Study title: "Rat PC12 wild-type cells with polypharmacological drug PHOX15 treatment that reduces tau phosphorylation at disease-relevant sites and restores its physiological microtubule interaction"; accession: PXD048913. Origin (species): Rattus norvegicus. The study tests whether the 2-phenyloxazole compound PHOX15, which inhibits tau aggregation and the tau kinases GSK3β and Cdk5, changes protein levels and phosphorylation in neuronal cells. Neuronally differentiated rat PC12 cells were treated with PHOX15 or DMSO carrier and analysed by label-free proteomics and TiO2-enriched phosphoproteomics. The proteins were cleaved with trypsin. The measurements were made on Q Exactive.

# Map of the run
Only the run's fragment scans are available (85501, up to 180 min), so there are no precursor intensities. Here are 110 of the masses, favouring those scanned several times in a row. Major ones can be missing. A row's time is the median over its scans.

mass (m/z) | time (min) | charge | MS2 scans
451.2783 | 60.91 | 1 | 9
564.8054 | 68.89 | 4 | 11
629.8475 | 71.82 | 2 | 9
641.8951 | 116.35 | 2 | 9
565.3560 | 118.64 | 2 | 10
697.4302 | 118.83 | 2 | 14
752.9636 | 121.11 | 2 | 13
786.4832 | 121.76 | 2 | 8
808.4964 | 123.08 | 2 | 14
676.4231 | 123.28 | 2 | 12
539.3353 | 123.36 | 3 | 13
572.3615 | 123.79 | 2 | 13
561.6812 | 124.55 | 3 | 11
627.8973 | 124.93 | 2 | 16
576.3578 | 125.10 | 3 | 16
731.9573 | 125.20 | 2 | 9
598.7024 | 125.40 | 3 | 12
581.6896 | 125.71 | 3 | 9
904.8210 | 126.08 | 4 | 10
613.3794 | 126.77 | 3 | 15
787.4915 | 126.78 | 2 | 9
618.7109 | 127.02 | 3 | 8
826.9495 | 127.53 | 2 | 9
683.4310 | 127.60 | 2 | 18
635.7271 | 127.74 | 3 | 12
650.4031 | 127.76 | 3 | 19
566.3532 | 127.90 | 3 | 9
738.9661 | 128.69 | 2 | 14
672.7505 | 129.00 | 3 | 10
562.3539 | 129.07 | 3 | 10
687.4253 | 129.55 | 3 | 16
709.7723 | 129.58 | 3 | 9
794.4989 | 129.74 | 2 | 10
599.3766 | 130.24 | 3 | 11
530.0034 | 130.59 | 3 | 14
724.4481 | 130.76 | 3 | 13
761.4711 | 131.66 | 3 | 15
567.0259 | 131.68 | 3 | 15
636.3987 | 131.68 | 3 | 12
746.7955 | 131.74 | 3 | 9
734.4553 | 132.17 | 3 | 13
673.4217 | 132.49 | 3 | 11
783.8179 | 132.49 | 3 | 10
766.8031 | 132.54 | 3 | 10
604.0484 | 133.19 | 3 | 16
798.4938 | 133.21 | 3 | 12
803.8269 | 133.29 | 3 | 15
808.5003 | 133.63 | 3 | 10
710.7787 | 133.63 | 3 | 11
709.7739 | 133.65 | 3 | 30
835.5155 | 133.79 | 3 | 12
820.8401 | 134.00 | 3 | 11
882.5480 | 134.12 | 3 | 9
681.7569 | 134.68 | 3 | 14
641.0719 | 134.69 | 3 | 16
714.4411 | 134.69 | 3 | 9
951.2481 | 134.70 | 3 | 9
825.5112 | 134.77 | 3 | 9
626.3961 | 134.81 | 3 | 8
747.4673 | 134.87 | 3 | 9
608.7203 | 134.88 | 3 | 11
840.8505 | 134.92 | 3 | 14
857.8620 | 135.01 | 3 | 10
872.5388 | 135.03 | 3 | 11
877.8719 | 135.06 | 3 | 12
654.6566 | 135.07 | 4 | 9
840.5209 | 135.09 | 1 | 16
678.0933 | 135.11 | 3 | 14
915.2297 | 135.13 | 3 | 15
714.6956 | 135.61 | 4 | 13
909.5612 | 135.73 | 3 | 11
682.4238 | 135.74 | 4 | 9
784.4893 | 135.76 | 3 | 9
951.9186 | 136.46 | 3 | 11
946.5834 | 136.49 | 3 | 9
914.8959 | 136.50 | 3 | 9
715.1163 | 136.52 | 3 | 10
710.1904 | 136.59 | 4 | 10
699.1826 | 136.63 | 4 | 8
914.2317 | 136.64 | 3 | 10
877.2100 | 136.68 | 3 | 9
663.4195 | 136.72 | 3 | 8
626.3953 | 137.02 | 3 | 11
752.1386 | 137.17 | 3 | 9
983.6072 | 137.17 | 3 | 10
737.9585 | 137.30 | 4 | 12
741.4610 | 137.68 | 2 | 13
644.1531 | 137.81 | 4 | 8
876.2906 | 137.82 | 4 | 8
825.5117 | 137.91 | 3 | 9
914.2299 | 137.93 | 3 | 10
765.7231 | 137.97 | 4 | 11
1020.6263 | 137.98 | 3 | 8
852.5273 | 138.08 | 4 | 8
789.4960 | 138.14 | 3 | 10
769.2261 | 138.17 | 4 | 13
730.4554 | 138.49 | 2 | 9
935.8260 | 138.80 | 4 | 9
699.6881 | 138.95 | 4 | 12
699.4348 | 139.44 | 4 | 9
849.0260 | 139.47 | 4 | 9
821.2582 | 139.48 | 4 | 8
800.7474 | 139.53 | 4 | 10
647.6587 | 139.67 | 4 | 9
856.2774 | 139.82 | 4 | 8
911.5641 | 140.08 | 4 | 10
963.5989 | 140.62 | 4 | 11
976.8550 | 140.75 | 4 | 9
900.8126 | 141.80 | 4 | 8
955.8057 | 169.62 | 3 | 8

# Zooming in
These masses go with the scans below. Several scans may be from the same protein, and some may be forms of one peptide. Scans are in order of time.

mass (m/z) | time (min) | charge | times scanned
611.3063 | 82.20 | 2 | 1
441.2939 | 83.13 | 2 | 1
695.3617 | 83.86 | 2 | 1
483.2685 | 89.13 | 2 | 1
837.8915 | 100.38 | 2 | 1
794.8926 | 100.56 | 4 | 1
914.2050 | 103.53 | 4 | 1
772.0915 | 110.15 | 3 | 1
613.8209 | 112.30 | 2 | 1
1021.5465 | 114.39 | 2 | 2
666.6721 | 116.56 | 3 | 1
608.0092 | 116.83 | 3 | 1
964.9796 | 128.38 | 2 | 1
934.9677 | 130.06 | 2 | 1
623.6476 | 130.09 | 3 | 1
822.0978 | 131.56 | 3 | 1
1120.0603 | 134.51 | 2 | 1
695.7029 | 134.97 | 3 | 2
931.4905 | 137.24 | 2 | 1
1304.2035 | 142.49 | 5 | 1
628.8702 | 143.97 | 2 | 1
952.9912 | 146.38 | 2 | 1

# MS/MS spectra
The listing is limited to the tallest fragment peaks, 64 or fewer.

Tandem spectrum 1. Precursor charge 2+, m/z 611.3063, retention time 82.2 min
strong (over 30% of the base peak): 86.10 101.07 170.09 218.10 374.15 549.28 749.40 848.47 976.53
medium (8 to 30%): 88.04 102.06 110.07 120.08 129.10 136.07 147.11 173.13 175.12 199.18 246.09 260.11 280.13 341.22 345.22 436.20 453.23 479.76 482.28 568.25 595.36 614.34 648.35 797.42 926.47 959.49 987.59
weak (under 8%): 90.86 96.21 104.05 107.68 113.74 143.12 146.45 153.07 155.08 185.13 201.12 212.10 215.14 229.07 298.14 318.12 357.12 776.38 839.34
Proposed peptide: NMQVTVLTC[Carbamidomethyl]R (very high)
Source protein: Proteasome assembly chaperone 1 (Psmg1, A6KPT1)
Interpreted peaks: 749.40 is y6 | 848.47 is y7 | 976.53 is y8 | 86.10 is imm. L/I | 218.10 is a2 | 549.28 is y4 | 374.15 is b3 | 101.07 is imm. Q | 175.12 is y1 | 648.35 is y5 | 246.09 is b2 | 436.20 is y3 | 173.13 is int. VT-28 | 479.76 is y8-18^2 | 959.49 is y8-17 | 260.11 is int. MQ | 104.05 is imm. M | 357.12 is b3-17 | 215.14 is int. LT | 201.12 is int. VT | 318.12 is y2-17 | 229.07 is b2-17

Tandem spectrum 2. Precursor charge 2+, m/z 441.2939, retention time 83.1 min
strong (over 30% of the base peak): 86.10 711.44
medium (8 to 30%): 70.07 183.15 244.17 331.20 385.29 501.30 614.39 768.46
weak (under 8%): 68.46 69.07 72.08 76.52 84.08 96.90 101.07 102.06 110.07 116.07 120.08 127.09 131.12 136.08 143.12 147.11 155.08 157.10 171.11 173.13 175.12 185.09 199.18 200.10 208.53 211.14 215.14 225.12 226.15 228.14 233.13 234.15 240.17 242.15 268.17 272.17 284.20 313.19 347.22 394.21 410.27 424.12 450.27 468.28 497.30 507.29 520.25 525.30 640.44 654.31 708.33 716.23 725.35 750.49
Proposed peptide: QLAILVPK (moderate)
Source protein: LRRGT00146 (Q6QI62), if the peptide is right
Interpreted peaks: 86.10 is imm. L/I | 70.07 is imm. P | 244.17 is y2 | 640.44 is y6 | 72.08 is imm. V | 84.08 is imm. K-17 | 147.11 is y1 | 226.15 is y2-18 | 242.15 is b2 | 101.07 is a1 | 225.12 is b2-17 | 313.19 is b3

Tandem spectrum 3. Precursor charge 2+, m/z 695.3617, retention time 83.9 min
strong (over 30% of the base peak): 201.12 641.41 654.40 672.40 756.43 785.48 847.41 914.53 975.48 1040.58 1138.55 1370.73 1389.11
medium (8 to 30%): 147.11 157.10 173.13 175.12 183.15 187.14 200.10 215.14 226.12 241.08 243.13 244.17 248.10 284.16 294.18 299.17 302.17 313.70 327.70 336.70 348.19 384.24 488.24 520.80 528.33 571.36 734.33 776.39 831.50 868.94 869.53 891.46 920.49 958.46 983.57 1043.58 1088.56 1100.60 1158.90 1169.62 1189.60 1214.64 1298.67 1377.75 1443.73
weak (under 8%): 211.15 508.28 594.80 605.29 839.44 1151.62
Proposed peptide: SLTLQLEQESNK (very high)
Source protein: Rho-associated protein kinase 1 (Rock1, Q63644)
Interpreted peaks: 975.48 is y8 | 847.41 is y7 | 201.12 is b2 | 173.13 is a2 | 1088.56 is y9 | 958.46 is y8-17 | 284.16 is b3-18 | 734.33 is y6 | 147.11 is y1 | 348.19 is y3 | 302.17 is b3 | 1189.60 is y10 | 488.24 is y8^2 | 605.29 is y5

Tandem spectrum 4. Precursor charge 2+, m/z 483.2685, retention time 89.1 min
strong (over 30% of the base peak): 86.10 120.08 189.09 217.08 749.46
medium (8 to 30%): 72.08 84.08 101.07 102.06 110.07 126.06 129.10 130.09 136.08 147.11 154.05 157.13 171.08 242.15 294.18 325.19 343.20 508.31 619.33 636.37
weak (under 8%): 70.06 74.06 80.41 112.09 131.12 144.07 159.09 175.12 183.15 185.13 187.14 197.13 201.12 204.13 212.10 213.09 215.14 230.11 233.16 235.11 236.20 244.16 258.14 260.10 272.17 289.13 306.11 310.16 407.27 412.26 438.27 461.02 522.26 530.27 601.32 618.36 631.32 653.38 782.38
Proposed peptide: SEIQTLFK (very high)
Source protein: ADP-ribosylation factor GTPase-activating protein 2 (Arfgap2, Q3MID3)
Interpreted peaks: 86.10 is imm. L/I | 189.09 is a2 | 217.08 is b2 | 749.46 is y6 | 120.08 is imm. F | 294.18 is y2 | 508.31 is y4 | 147.11 is y1 | 636.37 is y5 | 84.08 is imm. K-17 | 129.10 is y1-18 | 343.20 is int. IQT | 242.15 is int. IQ | 130.09 is y1-17 | 101.07 is imm. Q | 102.06 is imm. E | 325.19 is int. IQT-18 | 215.14 is int. TL | 407.27 is y3 | 618.36 is y5-18 | 197.13 is int. TL-18 | 230.11 is int. QT | 187.14 is int. TL-28 | 74.06 is imm. T | 212.10 is int. QT-18

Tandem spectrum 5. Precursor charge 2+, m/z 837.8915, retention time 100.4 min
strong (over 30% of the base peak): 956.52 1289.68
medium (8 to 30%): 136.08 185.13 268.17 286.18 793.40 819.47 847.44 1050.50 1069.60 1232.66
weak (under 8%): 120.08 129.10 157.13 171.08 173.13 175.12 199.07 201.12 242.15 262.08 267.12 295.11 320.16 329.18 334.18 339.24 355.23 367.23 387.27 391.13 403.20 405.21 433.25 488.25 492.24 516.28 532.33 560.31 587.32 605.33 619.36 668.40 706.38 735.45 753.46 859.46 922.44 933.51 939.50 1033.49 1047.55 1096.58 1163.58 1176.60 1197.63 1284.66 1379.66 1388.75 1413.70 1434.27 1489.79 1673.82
Proposed peptide: TC[Carbamidomethyl]ESTYNLSSPFLR (very high)
Source protein: Proteasome assembly chaperone 1 (Psmg1, A6KPT1)
Interpreted peaks: 136.08 is imm. Y | 819.47 is y7 | 1413.70 is y12 | 706.38 is y6 | 933.51 is y8 | 1284.66 is y11 | 175.12 is y1 | 1096.58 is y9 | 262.08 is b2 | 532.33 is y4 | 1197.63 is y10 | 391.13 is b3 | 120.08 is imm. F | 619.36 is y5
Another precursor seems to contribute: IATVGYLPTQQDVLR [z=2] - 185.13 is b2 | 286.18 is b3 | 387.27 is y3 | 605.33 is b6 | 859.46 is y7 | 956.52 is y8 | 1069.60 is y9 | 1232.66 is y10 | 1289.68 is y11 | 1388.75 is y12

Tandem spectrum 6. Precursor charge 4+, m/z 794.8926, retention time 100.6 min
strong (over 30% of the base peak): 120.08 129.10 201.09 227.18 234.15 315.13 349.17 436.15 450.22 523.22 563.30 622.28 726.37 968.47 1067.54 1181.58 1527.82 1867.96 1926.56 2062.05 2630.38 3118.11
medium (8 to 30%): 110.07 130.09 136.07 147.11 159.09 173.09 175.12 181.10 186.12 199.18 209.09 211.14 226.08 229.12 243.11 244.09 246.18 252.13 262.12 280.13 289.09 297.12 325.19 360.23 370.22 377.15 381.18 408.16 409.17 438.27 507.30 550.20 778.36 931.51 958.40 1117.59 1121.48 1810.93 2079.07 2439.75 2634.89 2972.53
Proposed peptide: IDAAQNWLADPNGGPEGEEQIRGALAEARK (low)
Source protein: Vinculin (Vcl, P85972), if the peptide is right
Interpreted peaks: 1867.96 is y18 | 129.10 is y1-18 | 1527.82 is y14 | 147.11 is y1 | 1810.93 is y17 | 159.09 is imm. W | 2079.07 is y20 | 130.09 is y1-17 | 229.12 is b2

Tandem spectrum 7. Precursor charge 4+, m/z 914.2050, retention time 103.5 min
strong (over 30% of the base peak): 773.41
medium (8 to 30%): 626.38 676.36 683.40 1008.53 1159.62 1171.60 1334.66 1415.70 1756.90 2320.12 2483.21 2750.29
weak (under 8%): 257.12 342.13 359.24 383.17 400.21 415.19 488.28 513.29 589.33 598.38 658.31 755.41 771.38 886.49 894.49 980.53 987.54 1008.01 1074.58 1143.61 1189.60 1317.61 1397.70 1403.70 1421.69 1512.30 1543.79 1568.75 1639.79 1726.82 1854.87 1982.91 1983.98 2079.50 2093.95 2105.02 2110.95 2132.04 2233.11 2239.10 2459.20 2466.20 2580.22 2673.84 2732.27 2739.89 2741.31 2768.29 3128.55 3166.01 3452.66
Proposed peptide: RGWLLGPNNYYSFASQQQKPEDSTIPSTELAR (very high)
Source protein: 26S proteasome non-ATPase regulatory subunit 8 (Psmd8, F1LMQ3)
Interpreted peaks: 773.41 is y7 | 1415.70 is y13 | 1008.53 is b9 | 2750.29 is b24-18 | 626.38 is b5 | 1171.60 is b10 | 2320.12 is y21 | 2483.21 is y22 | 1334.66 is b11 | 683.40 is b6 | 676.36 is y6 | 1639.79 is b14 | 1143.61 is a10 | 1421.69 is b12 | 1074.58 is y10 | 2233.11 is y20 | 513.29 is b4 | 886.49 is y8 | 2580.22 is b22 | 894.49 is b8 | 1568.75 is b13 | 755.41 is y7-18 | 2768.29 is b24 | 1008.01 is y18^2 | 589.33 is y5 | 342.13 is int. PED | 1726.82 is b15 | 257.12 is int. QQ | 1543.79 is y14 | 1189.60 is y11 | 598.38 is a5 | 987.54 is y9 | 488.28 is y4 | 1397.70 is y13-18 | 359.24 is y3 | 2239.10 is b19 | 400.21 is b3 | 383.17 is int. GPNN

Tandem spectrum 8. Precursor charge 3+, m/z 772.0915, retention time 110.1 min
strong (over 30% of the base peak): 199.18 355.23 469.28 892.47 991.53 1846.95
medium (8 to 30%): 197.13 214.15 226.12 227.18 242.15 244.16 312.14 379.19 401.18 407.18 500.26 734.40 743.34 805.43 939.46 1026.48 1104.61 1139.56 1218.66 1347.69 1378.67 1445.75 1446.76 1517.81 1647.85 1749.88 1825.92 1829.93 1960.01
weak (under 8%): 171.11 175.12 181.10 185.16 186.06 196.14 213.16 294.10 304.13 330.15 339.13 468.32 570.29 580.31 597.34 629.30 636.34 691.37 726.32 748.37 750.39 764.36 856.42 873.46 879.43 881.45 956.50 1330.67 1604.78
Proposed peptide: LLQLPTMAVENIVSAHQPQPK (very high)
Source protein: Ubiquitin-associated protein 2 (Ubap2, A0A0G2JYI7)
Interpreted peaks: 1846.95 is y17 | 355.23 is b3 | 991.53 is y9 | 199.18 is a2 | 469.28 is y4 | 892.47 is y8 | 227.18 is b2 | 1347.69 is y12 | 244.16 is y2 | 242.15 is int. LQ | 1218.66 is y11 | 401.18 is int. PTMA | 1829.93 is y17-17 | 214.15 is int. LQ-28 | 1517.81 is y14 | 1960.01 is y18 | 1446.76 is y13 | 1749.88 is y16 | 805.43 is y7 | 734.40 is y6 | 1104.61 is y10 | 500.26 is int. PTMAV | 226.12 is int. QP | 312.14 is int. PTM-18 | 185.16 is int. IV-28 | 580.31 is y5-17 | 171.11 is int. AV | 330.15 is int. PTM | 468.32 is b4 | 629.30 is int. PTMAVE | 1330.67 is y12-17 | 750.39 is y14-18^2 | 213.16 is int. IV | 597.34 is y5 | 304.13 is int. TMA

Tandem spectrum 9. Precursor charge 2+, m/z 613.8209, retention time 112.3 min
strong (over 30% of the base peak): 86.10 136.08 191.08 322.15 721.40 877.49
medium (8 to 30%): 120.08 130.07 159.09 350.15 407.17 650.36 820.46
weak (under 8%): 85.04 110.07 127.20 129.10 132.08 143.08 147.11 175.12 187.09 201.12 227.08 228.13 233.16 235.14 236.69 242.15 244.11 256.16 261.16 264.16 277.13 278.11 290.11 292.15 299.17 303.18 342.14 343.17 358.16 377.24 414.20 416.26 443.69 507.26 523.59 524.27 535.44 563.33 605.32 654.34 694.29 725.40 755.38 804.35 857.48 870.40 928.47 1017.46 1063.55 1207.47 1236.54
Proposed peptide: YWGVASFLQR (very high)
Source protein: Retinol-binding protein 4 (Rbp4, P04916)
Interpreted peaks: 877.49 is y8 | 136.08 is imm. Y | 322.15 is a2 | 721.40 is y6 | 86.10 is imm. L/I | 159.09 is imm. W | 350.15 is b2 | 650.36 is y5 | 120.08 is imm. F | 407.17 is b3 | 820.46 is y7 | 175.12 is y1 | 1063.55 is y9 | 233.16 is int. FL-28 | 244.11 is int. WG | 242.15 is int. LQ | 563.33 is y4 | 303.18 is y2 | 261.16 is int. FL | 416.26 is y3 | 228.13 is int. GVA | 343.17 is int. WGV

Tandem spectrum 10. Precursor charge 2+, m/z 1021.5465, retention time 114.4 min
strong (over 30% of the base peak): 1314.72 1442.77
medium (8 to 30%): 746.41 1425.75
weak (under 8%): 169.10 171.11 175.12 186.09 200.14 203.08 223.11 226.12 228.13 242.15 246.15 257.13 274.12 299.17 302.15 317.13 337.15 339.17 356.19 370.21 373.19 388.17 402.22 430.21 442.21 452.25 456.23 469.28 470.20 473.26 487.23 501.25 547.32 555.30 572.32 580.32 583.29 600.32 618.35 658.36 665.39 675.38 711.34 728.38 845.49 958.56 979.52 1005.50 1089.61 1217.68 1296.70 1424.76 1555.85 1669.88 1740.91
Proposed peptide: VAMANIQPQMLVAGATSIAR (very high)
Source protein: Vinculin (Vcl, P85972)
Interpreted peaks: 1314.72 is y13 | 1442.77 is y14 | 746.41 is y8 | 1425.75 is y14-17 | 1555.85 is y15 | 845.49 is y9 | 487.23 is b5 | 470.20 is b5-17 | 1424.76 is b14 | 958.56 is y10 | 675.38 is y7 | 600.32 is b6 | 317.13 is int. MAN | 1669.88 is y16 | 1089.61 is y11 | 302.15 is b3 | 356.19 is int. NIQ | 299.17 is int. ANI | 228.13 is int. NI | 200.14 is int. NI-28 | 1296.70 is b12 | 583.29 is b6-17 | 711.34 is b7-17 | 373.19 is b4 | 171.11 is b2 | 430.21 is int. MANI | 186.09 is int. AN | 226.12 is int. QP | 1217.68 is y12 | 175.12 is y1 | 728.38 is b7 | 203.08 is int. AM | 388.17 is int. AMAN | 547.32 is y5 | 1740.91 is y17 | 572.32 is a6 | 242.15 is int. IQ | 246.15 is y2 | 658.36 is y7-17 | 618.35 is y6 | 274.12 is int. AMA

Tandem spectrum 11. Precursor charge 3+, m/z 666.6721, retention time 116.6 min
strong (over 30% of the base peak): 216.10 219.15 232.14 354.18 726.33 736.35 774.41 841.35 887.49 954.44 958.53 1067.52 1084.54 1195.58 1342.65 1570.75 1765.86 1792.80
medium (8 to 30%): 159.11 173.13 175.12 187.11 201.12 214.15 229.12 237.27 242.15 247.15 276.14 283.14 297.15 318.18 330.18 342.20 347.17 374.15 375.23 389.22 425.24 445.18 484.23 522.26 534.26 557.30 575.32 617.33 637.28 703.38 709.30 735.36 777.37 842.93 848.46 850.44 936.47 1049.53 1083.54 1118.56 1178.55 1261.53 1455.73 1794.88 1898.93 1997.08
Proposed peptide: VSQLDLFQLLDQNHDGR (very high)
Source protein: Transmembrane prolyl 4-hydroxylase (P4htm, A6I372)
Interpreted peaks: 954.44 is y8 | 1067.52 is y9 | 841.35 is y7 | 1342.65 is y11 | 232.14 is y2 | 726.33 is y6 | 1195.58 is y10 | 216.10 is int. SQ | 1570.75 is y13 | 1794.88 is y15-17 | 1455.73 is y12 | 201.12 is int. LD-28 | 276.14 is int. FQ | 214.15 is int. QL-28 | 297.15 is b3-18 | 1178.55 is y10-17 | 1898.93 is y16 | 229.12 is int. LD | 159.11 is a2 | 347.17 is y3 | 534.26 is y9^2 | 389.22 is int. LFQ | 484.23 is y4 | 342.20 is int. LDL | 175.12 is y1 | 709.30 is y6-17 | 187.11 is b2 | 242.15 is int. QL | 777.37 is y13-17^2

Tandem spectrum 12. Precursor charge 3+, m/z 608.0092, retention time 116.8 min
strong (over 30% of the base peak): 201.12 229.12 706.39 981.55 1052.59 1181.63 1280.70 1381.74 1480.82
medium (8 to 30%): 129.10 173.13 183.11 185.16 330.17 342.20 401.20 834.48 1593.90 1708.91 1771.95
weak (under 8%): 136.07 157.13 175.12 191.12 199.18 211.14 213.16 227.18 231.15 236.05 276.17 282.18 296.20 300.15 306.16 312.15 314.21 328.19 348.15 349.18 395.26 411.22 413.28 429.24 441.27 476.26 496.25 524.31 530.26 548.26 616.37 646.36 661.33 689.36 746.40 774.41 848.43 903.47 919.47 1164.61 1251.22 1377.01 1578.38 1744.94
Proposed peptide: LDLVTVEAFKPIFSSR (very high)
Source protein: Proteasome assembly chaperone 1 (Psmg1, A6KPT1)
Interpreted peaks: 706.39 is y6 | 1381.74 is y12 | 229.12 is b2 | 201.12 is a2 | 1181.63 is y10 | 1280.70 is y11 | 981.55 is y8 | 1052.59 is y9 | 1480.82 is y13 | 834.48 is y7 | 342.20 is b3 | 1708.91 is y15 | 1593.90 is y14 | 185.16 is int. LV-28 | 330.17 is int. TVE | 429.24 is int. DLVT | 314.21 is a3 | 276.17 is int. FK | 328.19 is int. DLV | 213.16 is int. LV | 496.25 is y4 | 300.15 is int. VEA | 175.12 is y1 | 689.36 is y6-17 | 349.18 is y3 | 348.15 is int. EAF | 413.28 is a4 | 1164.61 is y10-17 | 211.14 is int. PI | 524.31 is b5-18 | 312.15 is int. TVE-18 | 441.27 is b4
Another precursor seems to contribute: RFDEILEASDGIMVAR [z=3] - 476.26 is y4 | 646.36 is y6 | 661.33 is b5 | 774.41 is b6 | 848.43 is y8 | 919.47 is y9

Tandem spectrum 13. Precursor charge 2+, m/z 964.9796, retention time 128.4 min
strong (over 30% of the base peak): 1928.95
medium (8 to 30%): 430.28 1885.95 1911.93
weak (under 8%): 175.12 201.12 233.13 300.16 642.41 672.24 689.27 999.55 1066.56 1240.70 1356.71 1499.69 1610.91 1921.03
Proposed peptide: [Carbamyl]-C[Carbamidomethyl]DRVDQLAAQLADLAAR (very low)
Source protein: Vinculin (Vcl, P85972), if the peptide is right
Interpreted peaks: 1928.95 is prec | 430.28 is y4 | 1240.70 is y12 | 1499.69 is b13 | 689.27 is b5 | 1610.91 is y15 | 175.12 is y1 | 999.55 is y10 | 300.16 is int. LAD | 672.24 is b5-17

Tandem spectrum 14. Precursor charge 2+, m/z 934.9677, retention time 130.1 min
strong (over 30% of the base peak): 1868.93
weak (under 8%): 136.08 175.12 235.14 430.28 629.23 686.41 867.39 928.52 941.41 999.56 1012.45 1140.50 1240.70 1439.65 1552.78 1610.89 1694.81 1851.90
Proposed peptide: C[Pyro-carbamidomethyl]DRVDQLAAQLADLAAR (moderate)
Source protein: Vinculin (Vcl, P85972), if the peptide is right
Interpreted peaks: 1868.93 is prec | 1439.65 is b13 | 430.28 is y4 | 629.23 is b5 | 1240.70 is y12 | 1610.89 is y15 | 175.12 is y1 | 999.56 is y10 | 941.41 is b8 | 1694.81 is b16 | 928.52 is y9 | 1012.45 is b9 | 1140.50 is b10

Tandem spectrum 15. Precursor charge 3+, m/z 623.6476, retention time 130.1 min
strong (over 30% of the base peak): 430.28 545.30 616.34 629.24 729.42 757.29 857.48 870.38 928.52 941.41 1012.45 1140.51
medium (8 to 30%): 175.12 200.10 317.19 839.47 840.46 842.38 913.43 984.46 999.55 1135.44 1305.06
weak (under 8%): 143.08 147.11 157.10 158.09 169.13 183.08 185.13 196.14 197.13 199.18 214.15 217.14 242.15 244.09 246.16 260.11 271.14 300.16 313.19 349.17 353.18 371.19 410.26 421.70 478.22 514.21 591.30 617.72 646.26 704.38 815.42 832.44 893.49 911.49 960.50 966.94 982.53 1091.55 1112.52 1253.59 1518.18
Proposed peptide: C[Pyro-carbamidomethyl]DRVDQLAAQLADLAAR (moderate)
Source protein: Vinculin (Vcl, P85972), if the peptide is right
Interpreted peaks: 616.34 is y6 | 757.29 is b6 | 941.41 is b8 | 729.42 is y7 | 870.38 is b7 | 1140.51 is b10 | 545.30 is y5 | 430.28 is y4 | 928.52 is y9 | 857.48 is y8 | 1012.45 is b9 | 629.24 is b5 | 842.38 is a7 | 840.46 is y8-17 | 200.10 is int. AQ | 999.55 is y10 | 175.12 is y1 | 984.46 is a9 | 839.47 is y8-18 | 317.19 is y3 | 1112.52 is a10 | 300.16 is y6-17^2 | 185.13 is int. LA | 246.16 is y2 | 143.08 is int. AA | 1253.59 is b11 | 911.49 is y9-17 | 271.14 is int. AAQ | 514.21 is b4 | 214.15 is int. QL-28 | 371.19 is int. ADLA | 242.15 is int. QL | 244.09 is int. DQ | 982.53 is y10-17 | 158.09 is y1-17 | 313.19 is int. QLA

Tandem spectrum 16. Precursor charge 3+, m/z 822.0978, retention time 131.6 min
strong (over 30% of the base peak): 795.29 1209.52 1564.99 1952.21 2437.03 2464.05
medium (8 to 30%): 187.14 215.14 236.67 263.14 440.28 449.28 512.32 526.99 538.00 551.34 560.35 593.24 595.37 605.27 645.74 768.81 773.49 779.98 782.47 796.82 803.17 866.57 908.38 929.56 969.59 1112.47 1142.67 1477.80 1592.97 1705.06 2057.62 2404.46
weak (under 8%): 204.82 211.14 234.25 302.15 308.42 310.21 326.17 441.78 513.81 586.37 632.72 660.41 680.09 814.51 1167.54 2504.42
Proposed peptide: TLSLKPLLFEIPGFLSDEEC[Carbamidomethyl]R (high)
Source protein: Transmembrane prolyl 4-hydroxylase (P4htm, A6I372)
Interpreted peaks: 1209.52 is y10 | 795.29 is y6 | 605.27 is y10^2 | 1142.67 is b10 | 1112.47 is y9 | 187.14 is a2 | 908.38 is y7 | 866.57 is b8 | 215.14 is b2 | 593.24 is y4 | 302.15 is int. PGF

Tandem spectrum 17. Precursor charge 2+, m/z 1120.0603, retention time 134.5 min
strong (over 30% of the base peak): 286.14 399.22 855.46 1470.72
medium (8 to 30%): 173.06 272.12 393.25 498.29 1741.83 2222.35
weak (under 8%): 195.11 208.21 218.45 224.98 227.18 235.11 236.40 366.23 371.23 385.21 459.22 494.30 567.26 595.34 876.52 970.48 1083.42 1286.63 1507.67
Proposed peptide: [Carbamyl]-EILVGDVGQTVDDPYTTFVK (high)
Source protein: Cofilin-1 (Cfl1, P45592)
Interpreted peaks: 286.14 is b2 | 399.22 is b3 | 855.46 is y7 | 1470.72 is y13 | 498.29 is b4 | 1741.83 is y16 | 173.06 is b1 | 272.12 is int. VGD | 393.25 is y3 | 970.48 is y8 | 227.18 is int. IL | 371.23 is a3 | 494.30 is y4 | 595.34 is y5 | 385.21 is int. LVGD

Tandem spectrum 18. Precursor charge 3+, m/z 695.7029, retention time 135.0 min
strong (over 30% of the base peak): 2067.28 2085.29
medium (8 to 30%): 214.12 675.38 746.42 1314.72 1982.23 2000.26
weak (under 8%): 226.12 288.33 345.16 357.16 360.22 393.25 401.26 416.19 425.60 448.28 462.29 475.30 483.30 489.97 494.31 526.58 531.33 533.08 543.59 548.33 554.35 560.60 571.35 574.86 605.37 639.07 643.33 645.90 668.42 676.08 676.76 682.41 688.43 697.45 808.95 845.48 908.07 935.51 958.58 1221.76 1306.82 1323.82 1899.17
Proposed peptide: [Carbamyl]-VAMANIQPQMLVAGATSIAR (low)
Source protein: Vinculin (Vcl, P85972), if the peptide is right
Interpreted peaks: 746.42 is y8 | 675.38 is y7 | 1314.72 is y13 | 214.12 is b2 | 845.48 is y9 | 958.58 is y10 | 345.16 is b3 | 643.33 is b6 | 416.19 is b4

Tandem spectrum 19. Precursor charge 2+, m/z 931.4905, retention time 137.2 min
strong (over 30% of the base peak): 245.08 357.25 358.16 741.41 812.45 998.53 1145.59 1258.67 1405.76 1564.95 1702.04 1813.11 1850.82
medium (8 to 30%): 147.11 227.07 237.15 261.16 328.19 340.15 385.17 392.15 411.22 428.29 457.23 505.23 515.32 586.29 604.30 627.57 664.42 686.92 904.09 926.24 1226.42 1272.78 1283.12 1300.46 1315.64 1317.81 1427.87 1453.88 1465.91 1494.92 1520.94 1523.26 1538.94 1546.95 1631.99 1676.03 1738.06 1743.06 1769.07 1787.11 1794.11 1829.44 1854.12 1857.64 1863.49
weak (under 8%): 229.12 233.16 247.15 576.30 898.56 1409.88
Proposed peptide: EDLVFIFWAPESAPLK (very high)
Source protein: Cofilin-1 (Cfl1, P45592)
Interpreted peaks: 741.41 is y7 | 358.16 is b3 | 1145.59 is y10 | 245.08 is b2 | 357.25 is y3 | 812.45 is y8 | 1405.76 is y12 | 998.53 is y9 | 1258.67 is y11 | 457.23 is b4 | 428.29 is y4 | 586.29 is b5-18 | 340.15 is b3-18 | 147.11 is y1 | 328.19 is int. DLV | 227.07 is b2-18 | 604.30 is b5 | 261.16 is int. FI | 385.17 is int. APES | 515.32 is y5 | 229.12 is int. DL | 233.16 is int. FI-28 | 247.15 is int. VF | 576.30 is a5

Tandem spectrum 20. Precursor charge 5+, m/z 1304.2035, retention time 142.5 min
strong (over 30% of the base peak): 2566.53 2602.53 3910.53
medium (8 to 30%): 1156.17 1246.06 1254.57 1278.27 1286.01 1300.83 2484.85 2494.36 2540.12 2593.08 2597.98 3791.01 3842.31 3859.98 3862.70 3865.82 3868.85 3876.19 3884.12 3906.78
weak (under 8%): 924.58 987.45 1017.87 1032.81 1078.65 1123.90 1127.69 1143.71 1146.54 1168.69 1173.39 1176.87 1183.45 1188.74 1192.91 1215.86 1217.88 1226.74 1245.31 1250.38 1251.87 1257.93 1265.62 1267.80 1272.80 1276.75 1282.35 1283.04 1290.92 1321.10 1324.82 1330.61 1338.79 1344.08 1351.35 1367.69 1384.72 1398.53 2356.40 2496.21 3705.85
Proposed peptide: unidentified

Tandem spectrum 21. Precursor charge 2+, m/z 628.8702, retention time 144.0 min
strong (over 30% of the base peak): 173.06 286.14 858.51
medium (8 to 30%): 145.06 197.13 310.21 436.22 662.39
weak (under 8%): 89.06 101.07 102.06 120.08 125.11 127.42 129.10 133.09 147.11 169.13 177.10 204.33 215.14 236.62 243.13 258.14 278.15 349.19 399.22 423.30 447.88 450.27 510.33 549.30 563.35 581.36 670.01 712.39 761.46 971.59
Proposed peptide: [Carbamyl]-ELLPVLISAMK (high)
Source protein: Vinculin (Vcl, P85972)
Interpreted peaks: 858.51 is y8 | 173.06 is b1 | 286.14 is b2 | 310.21 is int. LPV | 662.39 is y6 | 436.22 is y4 | 145.06 is a1 | 197.13 is int. PV | 258.14 is a2 | 169.13 is int. PV-28 | 102.06 is imm. E | 549.30 is y5 | 423.30 is int. LLPV | 761.46 is y7 | 510.33 is int. PVLIS | 581.36 is int. PVLISA | 399.22 is b3 | 147.11 is y1 | 129.10 is y1-18 | 971.59 is y9 | 349.19 is y3 | 278.15 is y2

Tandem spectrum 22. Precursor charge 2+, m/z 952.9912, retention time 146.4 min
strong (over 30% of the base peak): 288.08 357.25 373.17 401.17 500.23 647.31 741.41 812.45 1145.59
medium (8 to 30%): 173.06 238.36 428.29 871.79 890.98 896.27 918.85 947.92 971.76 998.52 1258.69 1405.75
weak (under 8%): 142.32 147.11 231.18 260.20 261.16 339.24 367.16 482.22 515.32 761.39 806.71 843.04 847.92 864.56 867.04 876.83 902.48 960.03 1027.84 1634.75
Against scan 19, this peptide measures about 43.00 Da heavier. Recurring here: scan 19's y4, y5, y7, y8, y9, y10, y11 and y12. Moved by the same mass: scan 19's b2 to 288.08, b3 to 401.17, b4 to 500.23, b5 to 647.31.
Proposed peptide: [Carbamyl]-EDLVFIFWAPESAPLK (high)
Source protein: Cofilin-1 (Cfl1, P45592)
Interpreted peaks: 401.17 is b3 | 500.23 is b4 | 741.41 is y7 | 812.45 is y8 | 647.31 is b5 | 288.08 is b2 | 1145.59 is y10 | 357.25 is y3 | 373.17 is a3 | 998.52 is y9 | 173.06 is b1 | 1405.75 is y12 | 1258.69 is y11 | 428.29 is y4 | 147.11 is y1 | 515.32 is y5 | 339.24 is y3-18 | 482.22 is b4-18 | 261.16 is int. FI | 260.20 is y2

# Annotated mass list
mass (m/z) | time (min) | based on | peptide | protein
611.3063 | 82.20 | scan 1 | NMQVTVLTC[Carbamidomethyl]R | Psmg1
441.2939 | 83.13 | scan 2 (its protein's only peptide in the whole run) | QLAILVPK (uncertain) | LRRGT00146 (Q6QI62), if the peptide is right (rests on one peptide)
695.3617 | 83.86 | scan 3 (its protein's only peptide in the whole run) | SLTLQLEQESNK | Rock1 (rests on one peptide)
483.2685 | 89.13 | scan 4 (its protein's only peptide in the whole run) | SEIQTLFK | Arfgap2 (rests on one peptide)
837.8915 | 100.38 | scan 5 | TC[Carbamidomethyl]ESTYNLSSPFLR | Psmg1
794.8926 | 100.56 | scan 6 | IDAAQNWLADPNGGPEGEEQIRGALAEARK (uncertain) | Vcl, if the peptide is right
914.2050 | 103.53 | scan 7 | RGWLLGPNNYYSFASQQQKPEDSTIPSTELAR | Psmd8
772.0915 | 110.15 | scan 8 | LLQLPTMAVENIVSAHQPQPK | Ubap2
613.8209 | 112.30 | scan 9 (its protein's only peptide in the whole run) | YWGVASFLQR | Rbp4 (rests on one peptide)
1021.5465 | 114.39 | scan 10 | VAMANIQPQMLVAGATSIAR | Vcl
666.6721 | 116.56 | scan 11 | VSQLDLFQLLDQNHDGR | P4htm
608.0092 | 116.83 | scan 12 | LDLVTVEAFKPIFSSR | Psmg1
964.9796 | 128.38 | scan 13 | [Carbamyl]-C[Carbamidomethyl]DRVDQLAAQLADLAAR (only a guess) | Vcl, if the peptide is right
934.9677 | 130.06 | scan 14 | C[Pyro-carbamidomethyl]DRVDQLAAQLADLAAR (uncertain) | Vcl, if the peptide is right
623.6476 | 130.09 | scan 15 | C[Pyro-carbamidomethyl]DRVDQLAAQLADLAAR (uncertain) | Vcl, if the peptide is right
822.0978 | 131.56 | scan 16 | TLSLKPLLFEIPGFLSDEEC[Carbamidomethyl]R | P4htm
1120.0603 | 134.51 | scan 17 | [Carbamyl]-EILVGDVGQTVDDPYTTFVK | Cfl1
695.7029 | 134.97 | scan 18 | [Carbamyl]-VAMANIQPQMLVAGATSIAR (only a guess) | Vcl, if the peptide is right
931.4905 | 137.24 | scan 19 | EDLVFIFWAPESAPLK | Cfl1
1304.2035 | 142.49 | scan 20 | not assigned | -
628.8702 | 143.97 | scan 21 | [Carbamyl]-ELLPVLISAMK | Vcl
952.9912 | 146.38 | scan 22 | [Carbamyl]-EDLVFIFWAPESAPLK | Cfl1

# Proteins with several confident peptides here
- Scans 1, 5 and 12: 3 peptides of Proteasome assembly chaperone 1 (Psmg1, A6KPT1). These scans cover residues 162-171, 178-191 and 243-258 of its 289 residues.
- Scans 10 and 21: 2 peptides of Vinculin (Vcl, P85972). These scans cover residues 200-210 and 739-758 of its 1066 residues. Scans 6, 13, 14, 15 and 18 may belong here too.
- Scans 11 and 16: 2 peptides of Transmembrane prolyl 4-hydroxylase (P4htm, A6I372). These scans cover residues 138-158 and 189-205 of its 503 residues.
- Scans 17, 19 and 22: 2 peptides of Cofilin-1 (Cfl1, P45592). These scans cover residues 54-73 and 97-112 of its 166 residues.